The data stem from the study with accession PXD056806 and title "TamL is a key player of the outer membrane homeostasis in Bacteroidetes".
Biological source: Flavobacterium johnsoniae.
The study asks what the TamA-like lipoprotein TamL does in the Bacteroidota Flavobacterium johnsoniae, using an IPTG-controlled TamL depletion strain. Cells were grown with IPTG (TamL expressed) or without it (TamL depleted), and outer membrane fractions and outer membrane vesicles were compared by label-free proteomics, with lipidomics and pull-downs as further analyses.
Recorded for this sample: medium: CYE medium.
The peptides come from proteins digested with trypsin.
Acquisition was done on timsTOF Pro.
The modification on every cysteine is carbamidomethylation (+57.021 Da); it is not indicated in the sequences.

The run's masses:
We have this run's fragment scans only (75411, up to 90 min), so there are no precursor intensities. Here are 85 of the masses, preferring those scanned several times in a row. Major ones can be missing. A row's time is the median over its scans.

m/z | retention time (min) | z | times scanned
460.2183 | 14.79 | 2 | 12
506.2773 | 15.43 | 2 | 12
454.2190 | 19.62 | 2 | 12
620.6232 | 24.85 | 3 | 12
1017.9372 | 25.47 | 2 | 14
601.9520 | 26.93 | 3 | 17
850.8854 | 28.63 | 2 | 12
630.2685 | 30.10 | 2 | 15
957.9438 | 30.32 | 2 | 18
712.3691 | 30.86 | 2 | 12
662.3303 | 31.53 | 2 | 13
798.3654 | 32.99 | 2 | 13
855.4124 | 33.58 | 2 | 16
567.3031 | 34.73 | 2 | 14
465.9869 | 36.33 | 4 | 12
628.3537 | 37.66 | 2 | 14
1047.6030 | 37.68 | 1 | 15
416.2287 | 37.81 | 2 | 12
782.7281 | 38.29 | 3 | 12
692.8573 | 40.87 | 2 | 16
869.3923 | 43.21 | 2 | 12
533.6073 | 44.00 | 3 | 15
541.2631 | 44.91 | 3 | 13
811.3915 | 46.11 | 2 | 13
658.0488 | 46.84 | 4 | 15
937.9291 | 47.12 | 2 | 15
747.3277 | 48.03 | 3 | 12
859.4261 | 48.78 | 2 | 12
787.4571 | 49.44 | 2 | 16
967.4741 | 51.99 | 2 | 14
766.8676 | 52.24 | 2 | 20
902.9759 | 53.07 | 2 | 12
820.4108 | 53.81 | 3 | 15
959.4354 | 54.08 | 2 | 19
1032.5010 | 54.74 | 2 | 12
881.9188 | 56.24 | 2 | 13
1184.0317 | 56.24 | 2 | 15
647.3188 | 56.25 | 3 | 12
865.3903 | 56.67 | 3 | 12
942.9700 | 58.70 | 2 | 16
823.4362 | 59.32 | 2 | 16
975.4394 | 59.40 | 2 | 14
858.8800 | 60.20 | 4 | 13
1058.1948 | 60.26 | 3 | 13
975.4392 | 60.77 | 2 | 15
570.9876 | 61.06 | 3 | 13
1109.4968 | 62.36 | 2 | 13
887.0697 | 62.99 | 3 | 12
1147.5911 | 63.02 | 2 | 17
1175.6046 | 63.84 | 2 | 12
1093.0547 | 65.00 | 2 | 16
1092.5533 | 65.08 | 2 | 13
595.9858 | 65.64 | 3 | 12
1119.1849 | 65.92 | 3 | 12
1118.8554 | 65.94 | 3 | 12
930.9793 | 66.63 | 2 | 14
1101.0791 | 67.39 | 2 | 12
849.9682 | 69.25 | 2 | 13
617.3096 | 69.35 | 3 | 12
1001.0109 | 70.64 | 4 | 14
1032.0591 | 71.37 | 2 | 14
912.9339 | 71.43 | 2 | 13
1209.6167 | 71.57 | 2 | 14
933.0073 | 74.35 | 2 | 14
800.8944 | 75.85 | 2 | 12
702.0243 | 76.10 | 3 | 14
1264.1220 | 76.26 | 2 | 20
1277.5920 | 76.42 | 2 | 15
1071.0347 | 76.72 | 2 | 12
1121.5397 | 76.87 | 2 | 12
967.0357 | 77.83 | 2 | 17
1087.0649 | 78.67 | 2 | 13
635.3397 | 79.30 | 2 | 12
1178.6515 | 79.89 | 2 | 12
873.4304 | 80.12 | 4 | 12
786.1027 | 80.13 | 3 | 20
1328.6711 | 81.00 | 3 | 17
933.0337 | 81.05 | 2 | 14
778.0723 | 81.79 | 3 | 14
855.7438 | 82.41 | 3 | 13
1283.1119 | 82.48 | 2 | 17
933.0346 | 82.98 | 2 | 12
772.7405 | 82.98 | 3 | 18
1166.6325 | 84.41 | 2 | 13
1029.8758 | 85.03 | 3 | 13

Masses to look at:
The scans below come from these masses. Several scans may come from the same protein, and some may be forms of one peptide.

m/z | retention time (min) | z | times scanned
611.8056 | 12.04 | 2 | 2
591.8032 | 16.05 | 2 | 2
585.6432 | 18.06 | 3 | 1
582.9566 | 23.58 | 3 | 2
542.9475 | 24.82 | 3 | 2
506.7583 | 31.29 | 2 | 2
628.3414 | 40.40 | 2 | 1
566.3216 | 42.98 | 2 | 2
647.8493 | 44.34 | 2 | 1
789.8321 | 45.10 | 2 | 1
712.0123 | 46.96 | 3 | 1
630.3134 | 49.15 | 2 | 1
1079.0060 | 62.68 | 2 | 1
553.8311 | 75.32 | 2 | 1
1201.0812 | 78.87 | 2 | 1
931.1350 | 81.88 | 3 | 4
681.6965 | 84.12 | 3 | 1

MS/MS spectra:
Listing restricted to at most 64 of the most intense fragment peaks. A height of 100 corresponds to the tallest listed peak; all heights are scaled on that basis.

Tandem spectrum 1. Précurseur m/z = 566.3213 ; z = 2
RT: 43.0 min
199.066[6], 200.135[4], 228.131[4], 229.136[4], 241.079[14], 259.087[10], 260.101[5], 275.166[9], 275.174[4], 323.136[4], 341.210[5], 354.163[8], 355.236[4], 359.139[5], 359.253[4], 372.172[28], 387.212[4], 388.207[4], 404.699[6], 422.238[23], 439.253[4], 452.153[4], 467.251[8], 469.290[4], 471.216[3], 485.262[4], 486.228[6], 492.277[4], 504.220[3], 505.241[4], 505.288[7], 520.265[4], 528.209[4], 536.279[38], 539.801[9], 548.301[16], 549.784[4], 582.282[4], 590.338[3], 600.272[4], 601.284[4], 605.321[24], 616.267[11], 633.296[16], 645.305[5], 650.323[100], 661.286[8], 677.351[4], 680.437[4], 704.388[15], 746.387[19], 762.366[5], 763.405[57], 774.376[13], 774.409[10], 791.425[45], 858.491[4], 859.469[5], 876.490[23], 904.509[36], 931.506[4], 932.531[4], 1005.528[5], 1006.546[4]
Fragment ions: 548.301: y5, 605.321: y6 +G, 704.388: y7 +V, 791.425: y8 +S, 904.509: y9 +L, 228.131: b2 +NL, 341.210: b3 +L, 774.409: y8-NH3, 387.212: y8-H2O++, 200.135: a2
Possible sequences: {"NLLSVGSQSVK": "99%"}
Protein: Uncharacterized protein (Fjoh_0539, A5FMK1)

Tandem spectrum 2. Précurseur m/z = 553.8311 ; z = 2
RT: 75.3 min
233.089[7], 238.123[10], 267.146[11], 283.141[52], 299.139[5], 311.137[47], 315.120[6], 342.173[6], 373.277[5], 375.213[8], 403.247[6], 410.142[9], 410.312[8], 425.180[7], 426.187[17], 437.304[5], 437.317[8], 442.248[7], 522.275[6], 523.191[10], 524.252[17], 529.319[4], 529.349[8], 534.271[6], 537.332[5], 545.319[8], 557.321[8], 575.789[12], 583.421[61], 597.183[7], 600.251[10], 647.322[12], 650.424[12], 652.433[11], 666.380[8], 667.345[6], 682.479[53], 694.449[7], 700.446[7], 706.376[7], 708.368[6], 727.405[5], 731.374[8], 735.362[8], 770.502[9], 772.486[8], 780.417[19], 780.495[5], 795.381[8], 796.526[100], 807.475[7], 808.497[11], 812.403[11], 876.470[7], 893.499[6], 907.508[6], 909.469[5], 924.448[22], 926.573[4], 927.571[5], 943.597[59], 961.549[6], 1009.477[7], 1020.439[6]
Fragment ions: 373.277: y3 +LIK, 583.421: y5 +PI, 682.479: y6 +V, 796.526: y7 +N, 943.597: y8 +F, 311.137: b2 +YF, 425.180: b3 +N, 524.252: b4 +V, 926.573: y8-NH3, 283.141: a2, 545.319: p-NH3++
Possible sequences: {"YFNVPILIK": "99%"}
Protein: Outer membrane protein beta-barrel domain-containing protein (SAMN05444388_104234, A0A1M5MNS3)

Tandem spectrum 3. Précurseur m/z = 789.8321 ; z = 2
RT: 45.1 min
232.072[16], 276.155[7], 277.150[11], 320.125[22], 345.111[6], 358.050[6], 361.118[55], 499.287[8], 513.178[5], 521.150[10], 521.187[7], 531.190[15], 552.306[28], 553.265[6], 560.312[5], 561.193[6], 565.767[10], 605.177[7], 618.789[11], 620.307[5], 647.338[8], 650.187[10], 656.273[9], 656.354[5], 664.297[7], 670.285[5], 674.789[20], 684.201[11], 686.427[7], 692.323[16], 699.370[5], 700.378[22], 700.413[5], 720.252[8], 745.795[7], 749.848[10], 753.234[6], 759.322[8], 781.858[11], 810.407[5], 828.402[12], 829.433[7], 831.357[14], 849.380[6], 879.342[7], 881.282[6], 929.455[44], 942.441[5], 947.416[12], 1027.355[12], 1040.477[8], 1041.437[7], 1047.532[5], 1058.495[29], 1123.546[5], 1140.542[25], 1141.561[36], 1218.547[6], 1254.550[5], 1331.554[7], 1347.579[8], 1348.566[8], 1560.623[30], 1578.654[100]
Fragment ions: 276.155: y2 +EK, 552.306: y4 +YI, 699.370: y5 +F, 828.402: y6 +E, 929.455: y7 +T, 1058.495: y8 +E, 1218.547: y9 +C, 1347.579: y10 +E, 232.072: b2 +CA, 361.118: b3 +E, 521.150: b4 +C, 650.187: b5 +E, 1027.355: b8 +TEF, 810.407: y6-H2O, 1040.477: y8-H2O, 553.265: int(EFYI)
Possible sequences: {"CAECETEFYIEK": "90%"}
Protein: Hydrogenase maturation factor HypA (hypA, A5FD03)

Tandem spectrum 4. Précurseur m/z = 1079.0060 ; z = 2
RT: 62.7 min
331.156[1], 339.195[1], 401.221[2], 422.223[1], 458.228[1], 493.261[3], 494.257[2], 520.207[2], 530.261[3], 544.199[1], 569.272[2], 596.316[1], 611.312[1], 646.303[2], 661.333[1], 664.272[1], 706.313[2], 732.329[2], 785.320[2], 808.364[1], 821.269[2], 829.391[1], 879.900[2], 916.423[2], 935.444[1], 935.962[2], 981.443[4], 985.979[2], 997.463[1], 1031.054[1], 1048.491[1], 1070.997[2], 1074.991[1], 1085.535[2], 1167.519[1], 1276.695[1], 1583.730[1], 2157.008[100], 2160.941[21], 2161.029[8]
Fragment ions: 422.223: y4, 493.261: y5 +A, 981.443: y10, 935.444: y18++, 985.979: y19++ +T, 401.221: b3 +WTI, 530.261: b4 +E, 829.391: b7 +NQG, 916.423: b8 +S, 2157.008: p
Possible sequences: {"WTIENQGSFLNSDATASTSK": "90%"}
Protein: Uncharacterized protein (Fjoh_0539, A5FMK1)

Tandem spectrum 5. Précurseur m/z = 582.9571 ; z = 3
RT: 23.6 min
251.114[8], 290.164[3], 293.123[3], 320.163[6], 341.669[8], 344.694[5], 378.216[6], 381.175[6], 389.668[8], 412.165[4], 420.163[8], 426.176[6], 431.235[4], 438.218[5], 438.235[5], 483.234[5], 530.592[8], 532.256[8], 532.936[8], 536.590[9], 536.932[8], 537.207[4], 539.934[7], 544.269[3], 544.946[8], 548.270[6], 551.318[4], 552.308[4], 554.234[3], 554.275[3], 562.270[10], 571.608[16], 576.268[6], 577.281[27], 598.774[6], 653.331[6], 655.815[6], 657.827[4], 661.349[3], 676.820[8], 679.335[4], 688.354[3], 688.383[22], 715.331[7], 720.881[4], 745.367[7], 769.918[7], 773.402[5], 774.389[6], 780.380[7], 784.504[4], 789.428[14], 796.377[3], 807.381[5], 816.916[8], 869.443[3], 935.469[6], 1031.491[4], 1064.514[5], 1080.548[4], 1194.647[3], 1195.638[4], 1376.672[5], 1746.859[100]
Fragment ions: 438.235: y3 +YQK, 551.318: y4 +L, 688.383: y5 +H, 344.694: y5++, 789.428: y6 +T, 1080.548: y8 +QY, 661.349: y10++ +QL, 773.402: y12++ +SH, 816.916: y13++ +S, 544.946: y13+++, 426.176: b4, 554.234: b5 +Q, 598.774: b10++, 935.469: y7-NH3, 532.256: y8-NH3++, 720.881: y11-H2O++, 537.207: b5-NH3, 577.281: p-NH3+++, 1746.859: p
Possible sequences: {"NSSHQLQYTHLYQK": "99%"}
Protein: Uncharacterized protein (Fjoh_0539, A5FMK1)

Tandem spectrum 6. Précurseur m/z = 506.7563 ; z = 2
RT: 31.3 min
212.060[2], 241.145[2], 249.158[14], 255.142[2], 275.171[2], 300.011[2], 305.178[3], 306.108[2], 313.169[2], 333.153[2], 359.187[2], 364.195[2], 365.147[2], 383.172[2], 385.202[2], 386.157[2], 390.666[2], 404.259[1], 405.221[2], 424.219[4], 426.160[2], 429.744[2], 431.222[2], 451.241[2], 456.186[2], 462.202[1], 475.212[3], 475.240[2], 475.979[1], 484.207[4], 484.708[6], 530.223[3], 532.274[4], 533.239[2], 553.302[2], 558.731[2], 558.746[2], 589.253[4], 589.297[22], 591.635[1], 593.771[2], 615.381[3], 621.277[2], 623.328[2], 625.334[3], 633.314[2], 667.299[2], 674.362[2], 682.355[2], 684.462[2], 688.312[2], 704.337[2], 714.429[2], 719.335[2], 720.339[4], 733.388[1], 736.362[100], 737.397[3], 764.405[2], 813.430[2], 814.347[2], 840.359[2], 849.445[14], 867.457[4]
Fragment ions: 275.171: y3 +GAK, 532.274: y5 +QE, 589.297: y6 +G, 736.362: y7 +F, 849.445: y8 +I, 424.219: b3 +YIF, 719.335: y7-NH3, 720.339: b6-H2O, 249.158: a2, 333.153: int(FGQ)
Possible sequences: {"YIFGQEGAK": "98%"}
Protein: Iron-sulfur cluster carrier protein (SAMN05444388_101619, A0A1M5GYD4)

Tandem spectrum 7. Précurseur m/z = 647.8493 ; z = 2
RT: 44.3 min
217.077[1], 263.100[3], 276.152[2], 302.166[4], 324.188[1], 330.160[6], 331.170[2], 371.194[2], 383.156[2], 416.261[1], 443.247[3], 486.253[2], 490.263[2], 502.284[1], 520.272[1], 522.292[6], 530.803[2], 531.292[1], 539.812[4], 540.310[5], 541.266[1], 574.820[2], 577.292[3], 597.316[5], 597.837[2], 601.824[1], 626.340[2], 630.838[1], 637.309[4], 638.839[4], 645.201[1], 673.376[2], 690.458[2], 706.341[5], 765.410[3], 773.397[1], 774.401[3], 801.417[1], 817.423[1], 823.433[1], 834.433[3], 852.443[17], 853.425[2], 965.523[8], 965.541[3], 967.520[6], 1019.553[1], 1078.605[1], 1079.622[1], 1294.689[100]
Fragment ions: 276.152: y2 +EK, 522.292: y4 +FV, 637.309: y5 +D, 765.410: y6 +K, 852.443: y7 +S, 965.523: y8 +I, 1078.605: y9 +L, 539.812: y9++, 597.316: y10++ +D, 217.077: b2 +TD, 330.160: b3 +L, 443.247: b4 +I, 773.397: b7 +SKD, 1019.553: b9 +FV, 834.433: y7-H2O, 530.803: y9-H2O++, 531.292: y9-NH3++, 302.166: a3, 638.839: p-H2O++, 490.263: int(KDFV), 540.310: y9++ isotope
Possible sequences: {"TDLISKDFVEK": "99%"}
Protein: Uncharacterized protein (Fjoh_0539, A5FMK1)

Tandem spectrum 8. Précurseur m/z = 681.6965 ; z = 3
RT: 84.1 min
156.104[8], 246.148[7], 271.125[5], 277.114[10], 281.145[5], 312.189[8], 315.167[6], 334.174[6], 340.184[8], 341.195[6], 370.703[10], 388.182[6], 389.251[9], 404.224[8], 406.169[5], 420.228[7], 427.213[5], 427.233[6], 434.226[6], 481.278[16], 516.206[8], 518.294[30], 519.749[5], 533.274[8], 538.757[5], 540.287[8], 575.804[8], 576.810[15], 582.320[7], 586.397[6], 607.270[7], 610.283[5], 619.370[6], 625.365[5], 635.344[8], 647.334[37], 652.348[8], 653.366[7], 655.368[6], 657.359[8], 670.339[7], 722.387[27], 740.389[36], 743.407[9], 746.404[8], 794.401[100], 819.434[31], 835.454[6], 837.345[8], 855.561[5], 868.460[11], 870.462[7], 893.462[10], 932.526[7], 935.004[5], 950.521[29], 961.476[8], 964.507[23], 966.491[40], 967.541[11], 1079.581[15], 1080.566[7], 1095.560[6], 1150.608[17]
Fragment ions: 389.251: y3 +ITR, 518.294: y4 +E, 647.334: y5 +E, 794.401: y6 +F, 893.462: y7 +V, 964.507: y8 +A, 652.348: y11++ +PIE, 481.278: b5, 582.320: b6 +T, 653.366: b7 +A, 740.389: b8 +S, 950.521: b10 +PI, 1079.581: b11 +E, 1150.608: b12 +A, 315.167: y5-H2O++, 538.757: y9-NH3++, 635.344: b7-H2O, 722.387: b8-H2O, 819.434: b9-H2O, 932.526: b10-H2O, 625.365: a7, 340.184: int(PIE), 388.182: int(QTAS), 657.359: int(PIEAVF)
Possible sequences: {"PAALQTASPIEAVFEEITR": "99%"}
Protein: Iron-sulfur cluster carrier protein (SAMN05444388_101619, A0A1M5GYD4)

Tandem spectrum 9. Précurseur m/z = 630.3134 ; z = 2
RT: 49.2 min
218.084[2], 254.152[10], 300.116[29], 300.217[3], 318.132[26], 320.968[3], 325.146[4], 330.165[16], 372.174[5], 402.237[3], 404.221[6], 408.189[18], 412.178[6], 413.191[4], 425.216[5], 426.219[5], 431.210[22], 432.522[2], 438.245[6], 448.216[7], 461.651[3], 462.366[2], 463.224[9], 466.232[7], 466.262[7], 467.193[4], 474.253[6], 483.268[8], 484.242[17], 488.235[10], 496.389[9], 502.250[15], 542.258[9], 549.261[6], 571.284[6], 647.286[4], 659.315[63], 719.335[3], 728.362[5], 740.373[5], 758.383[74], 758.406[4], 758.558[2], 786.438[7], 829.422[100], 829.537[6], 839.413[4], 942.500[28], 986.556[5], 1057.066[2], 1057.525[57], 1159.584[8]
Fragment ions: 425.216: y3 +SYR, 659.315: y5 +YA, 330.165: y5++, 758.383: y6 +V, 829.422: y7 +A, 942.500: y8 +L, 1057.525: y9 +D, 318.132: b3 +TTD, 431.210: b4 +L, 502.250: b5 +A, 408.189: y3-NH3, 740.373: y6-H2O, 571.284: y10-NH3++, 300.116: b3-H2O, 484.242: b5-H2O, 474.253: a5
Possible sequences: {"TTDLAVYASYR": "99%"}
Protein: Uncharacterized protein (Fjoh_0539, A5FMK1)

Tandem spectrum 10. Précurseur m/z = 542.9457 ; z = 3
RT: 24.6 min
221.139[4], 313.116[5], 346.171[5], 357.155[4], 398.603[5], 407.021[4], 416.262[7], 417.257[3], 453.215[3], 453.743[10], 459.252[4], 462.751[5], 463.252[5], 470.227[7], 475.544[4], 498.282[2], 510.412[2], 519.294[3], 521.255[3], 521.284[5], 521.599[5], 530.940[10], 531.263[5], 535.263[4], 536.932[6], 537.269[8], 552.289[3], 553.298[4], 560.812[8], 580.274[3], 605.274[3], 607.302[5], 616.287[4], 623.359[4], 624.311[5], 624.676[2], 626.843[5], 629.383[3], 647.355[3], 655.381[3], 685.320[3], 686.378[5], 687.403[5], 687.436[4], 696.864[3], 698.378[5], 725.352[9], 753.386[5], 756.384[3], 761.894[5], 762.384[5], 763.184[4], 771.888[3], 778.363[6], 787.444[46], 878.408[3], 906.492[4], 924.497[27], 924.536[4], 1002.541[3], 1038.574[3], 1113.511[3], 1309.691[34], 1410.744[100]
Fragment ions: 416.262: y3 +QLR, 629.383: y5 +NV, 787.444: y7 +TG, 924.497: y8 +H, 462.751: y8++, 519.294: y9++ +I, 626.843: y11++ +NT, 1309.691: y12 +G, 1410.744: y13 +T, 906.492: y8-H2O, 453.743: y8-H2O++, 560.812: y10-H2O++, 696.864: y13-H2O++, 761.894: y14-NH3++, 685.320: b7-H2O, 536.932: p-H2O+++, 537.269: p-NH3+++, 463.252: y8++ isotope
Possible sequences: {"SETGNTIHTGNVQLR": "99%"}
Protein: Uncharacterized protein (Fjoh_0539, A5FMK1)

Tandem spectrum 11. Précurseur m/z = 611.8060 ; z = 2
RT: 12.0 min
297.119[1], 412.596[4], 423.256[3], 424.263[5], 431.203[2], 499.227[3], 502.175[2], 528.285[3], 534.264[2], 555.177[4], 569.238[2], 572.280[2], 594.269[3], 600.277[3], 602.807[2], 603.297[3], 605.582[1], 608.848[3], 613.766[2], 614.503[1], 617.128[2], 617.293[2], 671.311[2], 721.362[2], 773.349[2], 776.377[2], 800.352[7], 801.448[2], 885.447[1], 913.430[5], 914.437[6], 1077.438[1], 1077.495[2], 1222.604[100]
Fragment ions: 423.256: y3 +LYK, 600.277: b5, 671.311: b6 +A, 800.352: b7 +E, 913.430: b8 +L, 572.280: a5, 885.447: a8, 602.807: p-H2O++, 603.297: p-NH3++, 1222.604: p
Possible sequences: {"RAEQDAELYK": "90%"}
Protein: Outer membrane protein beta-barrel domain-containing protein (SAMN05444388_104234, A0A1M5MNS3)

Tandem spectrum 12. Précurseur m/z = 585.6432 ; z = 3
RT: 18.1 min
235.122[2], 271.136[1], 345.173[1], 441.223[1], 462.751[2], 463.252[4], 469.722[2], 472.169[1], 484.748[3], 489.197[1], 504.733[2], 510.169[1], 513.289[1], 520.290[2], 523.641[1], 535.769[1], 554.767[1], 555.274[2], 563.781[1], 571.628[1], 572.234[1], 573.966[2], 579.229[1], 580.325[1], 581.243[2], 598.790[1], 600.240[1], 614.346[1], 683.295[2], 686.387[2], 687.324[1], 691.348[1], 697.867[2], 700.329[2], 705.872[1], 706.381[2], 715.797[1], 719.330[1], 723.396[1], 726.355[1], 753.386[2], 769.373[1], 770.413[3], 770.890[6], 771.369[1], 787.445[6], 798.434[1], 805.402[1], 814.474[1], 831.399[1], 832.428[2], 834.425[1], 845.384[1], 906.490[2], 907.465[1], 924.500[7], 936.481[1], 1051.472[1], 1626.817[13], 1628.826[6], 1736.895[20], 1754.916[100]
Against scan 10, this peptide measures about 128.09 Da heavier. Shared peaks include scan 10's y7, y8 and y8++.
Fragment ions: 686.387: y6, 787.445: y7 +T, 924.500: y8 +H, 462.751: y8++, 705.872: y13++, 1626.817: y15 +SE, 345.173: b3 +KSE, 484.748: b9++, 563.781: b11++ +TG, 770.413: y7-NH3, 906.490: y8-H2O, 907.465: y8-NH3, 805.402: y15-NH3++, 700.329: b7-H2O, 554.767: b11-H2O++, 555.274: b11-NH3++, 1754.916: p
Possible sequences: {"KSETGNTIHTGNVQLR": "90%"}
Protein: Uncharacterized protein (Fjoh_0539, A5FMK1)

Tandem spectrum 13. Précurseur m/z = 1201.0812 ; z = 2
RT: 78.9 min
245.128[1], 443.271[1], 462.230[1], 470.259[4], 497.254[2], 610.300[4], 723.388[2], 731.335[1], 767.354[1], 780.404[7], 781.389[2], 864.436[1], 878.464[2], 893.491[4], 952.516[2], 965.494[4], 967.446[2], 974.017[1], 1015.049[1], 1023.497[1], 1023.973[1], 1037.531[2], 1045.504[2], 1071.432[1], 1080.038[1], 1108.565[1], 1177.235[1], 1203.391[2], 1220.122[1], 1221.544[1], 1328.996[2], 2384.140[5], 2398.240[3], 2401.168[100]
Fragment ions: 610.300: y5, 723.388: y6 +L, 780.404: y7 +G, 893.491: y8 +L, 1023.497: y18++, 1080.038: y19++ +L, 470.259: b4
Possible sequences: {"LELNPFYSSDENVLGLNSSFR": "90%"}
Protein: Uncharacterized protein (Fjoh_0539, A5FMK1)

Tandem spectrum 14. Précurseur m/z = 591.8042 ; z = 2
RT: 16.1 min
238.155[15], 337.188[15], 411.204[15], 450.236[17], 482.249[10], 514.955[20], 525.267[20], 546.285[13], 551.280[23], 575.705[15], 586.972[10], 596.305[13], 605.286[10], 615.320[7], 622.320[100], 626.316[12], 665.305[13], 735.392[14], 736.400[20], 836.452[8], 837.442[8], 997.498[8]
Fragment ions: none
Possible sequences: no peptide assigned

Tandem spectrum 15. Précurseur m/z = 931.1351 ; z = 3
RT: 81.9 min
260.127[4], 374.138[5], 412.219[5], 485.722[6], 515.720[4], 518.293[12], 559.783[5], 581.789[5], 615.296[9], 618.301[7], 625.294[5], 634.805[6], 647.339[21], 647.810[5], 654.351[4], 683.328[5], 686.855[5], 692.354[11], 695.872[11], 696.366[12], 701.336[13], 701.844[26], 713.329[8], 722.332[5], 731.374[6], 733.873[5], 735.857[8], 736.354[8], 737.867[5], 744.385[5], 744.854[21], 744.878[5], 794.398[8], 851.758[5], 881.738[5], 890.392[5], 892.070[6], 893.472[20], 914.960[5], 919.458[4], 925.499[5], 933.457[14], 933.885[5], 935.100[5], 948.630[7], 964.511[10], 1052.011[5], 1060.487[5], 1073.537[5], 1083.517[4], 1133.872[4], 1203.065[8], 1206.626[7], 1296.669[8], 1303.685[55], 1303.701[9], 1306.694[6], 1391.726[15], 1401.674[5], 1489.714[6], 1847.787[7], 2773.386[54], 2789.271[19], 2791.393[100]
Compared with scan 8, this peptide measures about 748.32 Da heavier. Shared peaks include that scan's y4, y5, y6, y7 and y8. Shifted by that mass: scan 8's b7 to 1401.674 (b14 here).
Fragment ions: 518.293: y4, 647.339: y5 +E, 794.398: y6 +F, 893.472: y7 +V, 964.511: y8 +A, 1206.626: y10 +IE, 1303.685: y11 +P, 695.872: y12++ +S, 731.374: y13++ +A, 615.296: b12++, 1401.674: b14 +TA, 701.336: b14++, 744.854: b15++ +S, 686.855: y12-H2O++, 485.722: b10-H2O++, 1083.517: b11-H2O, 735.857: b15-H2O++, 736.354: b15-NH3++, 2791.393: p
Possible sequences: {"EAGDYGRPAALQTASPIEAVFEEITR": "90%"}
Protein: Iron-sulfur cluster carrier protein (SAMN05444388_101619, A0A1M5GYD4)

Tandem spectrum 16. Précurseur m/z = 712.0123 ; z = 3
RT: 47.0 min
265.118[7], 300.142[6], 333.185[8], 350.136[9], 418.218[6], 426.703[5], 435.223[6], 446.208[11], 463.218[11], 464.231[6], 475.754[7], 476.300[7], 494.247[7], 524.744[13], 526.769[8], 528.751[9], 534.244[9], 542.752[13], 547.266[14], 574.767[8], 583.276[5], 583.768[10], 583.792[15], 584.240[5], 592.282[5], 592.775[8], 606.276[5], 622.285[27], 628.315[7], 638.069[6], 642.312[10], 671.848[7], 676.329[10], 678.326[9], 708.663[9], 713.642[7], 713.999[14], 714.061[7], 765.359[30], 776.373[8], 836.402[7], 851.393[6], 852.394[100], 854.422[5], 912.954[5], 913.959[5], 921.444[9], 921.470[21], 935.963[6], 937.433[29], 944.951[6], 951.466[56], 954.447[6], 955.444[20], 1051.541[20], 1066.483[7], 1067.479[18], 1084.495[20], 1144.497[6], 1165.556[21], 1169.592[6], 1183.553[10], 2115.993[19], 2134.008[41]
Fragment ions: 464.231: y4, 678.326: y6 +DV, 765.359: y7 +S, 852.394: y8 +S, 426.703: y8++, 951.466: y9 +V, 836.402: y15++, 921.470: y17++ +GL, 350.136: b3 +EYG, 463.218: b4 +L, 1084.495: b9, 542.752: b9++, 1183.553: b10 +V, 592.282: b10++, 912.954: y17-NH3++, 851.393: b7-H2O, 1066.483: b9-H2O, 1067.479: b9-NH3, 534.244: b9-NH3++, 1165.556: b10-H2O, 583.276: b10-H2O++, 583.768: b10-NH3++, 676.329: b12-H2O++, 921.444: b17-NH3++, 265.118: a2, 435.223: a4, 2134.008: p
Possible sequences: {"EYGLYKDSQVVSSDVTSEK": "99%"}
Protein: Uncharacterized protein (Fjoh_0539, A5FMK1)

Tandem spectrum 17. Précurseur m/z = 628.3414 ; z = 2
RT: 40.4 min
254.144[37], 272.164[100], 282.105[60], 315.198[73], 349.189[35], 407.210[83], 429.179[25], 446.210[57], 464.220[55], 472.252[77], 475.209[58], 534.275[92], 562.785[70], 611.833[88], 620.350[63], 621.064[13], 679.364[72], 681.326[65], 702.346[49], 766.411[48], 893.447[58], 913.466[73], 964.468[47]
Fragment ions: 679.364: y6, 766.411: y7 +S, 913.466: y8 +F, 272.164: b3 +LGT, 534.275: y10-H2O++, 562.785: y11-H2O++, 472.252: b5-H2O
Possible sequences: {"LGTAFSFAGEKK": "90%"}
Protein: Uncharacterized protein (Fjoh_0539, A5FMK1)

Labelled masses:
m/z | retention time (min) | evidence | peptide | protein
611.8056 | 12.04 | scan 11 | RAEQDAELYK | Outer membrane protein beta-barrel domain-containing protein (A0A1M5MNS3)
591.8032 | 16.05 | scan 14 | no label | -
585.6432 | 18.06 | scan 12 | KSETGNTIHTGNVQLR | Uncharacterized protein (A5FMK1)
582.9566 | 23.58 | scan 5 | NSSHQLQYTHLYQK | Uncharacterized protein (A5FMK1)
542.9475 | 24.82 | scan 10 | SETGNTIHTGNVQLR | Uncharacterized protein (A5FMK1)
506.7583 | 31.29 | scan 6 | YIFGQEGAK | Iron-sulfur cluster carrier protein (A0A1M5GYD4)
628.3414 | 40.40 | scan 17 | LGTAFSFAGEKK | Uncharacterized protein (A5FMK1)
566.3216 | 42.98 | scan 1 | NLLSVGSQSVK | Uncharacterized protein (A5FMK1)
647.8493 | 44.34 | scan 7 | TDLISKDFVEK | Uncharacterized protein (A5FMK1)
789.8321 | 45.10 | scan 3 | CAECETEFYIEK | hypA
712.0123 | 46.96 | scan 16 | EYGLYKDSQVVSSDVTSEK | Uncharacterized protein (A5FMK1)
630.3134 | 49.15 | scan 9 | TTDLAVYASYR | Uncharacterized protein (A5FMK1)
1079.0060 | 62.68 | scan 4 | WTIENQGSFLNSDATASTSK | Uncharacterized protein (A5FMK1)
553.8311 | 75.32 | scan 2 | YFNVPILIK | Outer membrane protein beta-barrel domain-containing protein (A0A1M5MNS3)
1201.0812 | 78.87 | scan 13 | LELNPFYSSDENVLGLNSSFR | Uncharacterized protein (A5FMK1)
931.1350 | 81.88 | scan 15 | EAGDYGRPAALQTASPIEAVFEEITR | Iron-sulfur cluster carrier protein (A0A1M5GYD4)
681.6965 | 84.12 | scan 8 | PAALQTASPIEAVFEEITR | Iron-sulfur cluster carrier protein (A0A1M5GYD4)

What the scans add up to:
- Scans 1, 4, 5, 7, 9, 10, 12, 13, 16 and 17: 10 peptides of Uncharacterized protein (Fjoh_0539, A5FMK1). These scans cover residues 101-119, 641-660, 757-767, 915-935, 960-984, 997-1007, 1054-1065 and 1125-1140 of its 1143 residues.
- Scans 2 and 11: 2 peptides of Outer membrane protein beta-barrel domain-containing protein (SAMN05444388_104234, A0A1M5MNS3). These scans cover residues 106-114 and 222-231 of its 244 residues.
- Scans 6, 8 and 15: 3 peptides of Iron-sulfur cluster carrier protein (SAMN05444388_101619, A0A1M5GYD4). These scans cover residues 288-296 and 318-343 of its 376 residues.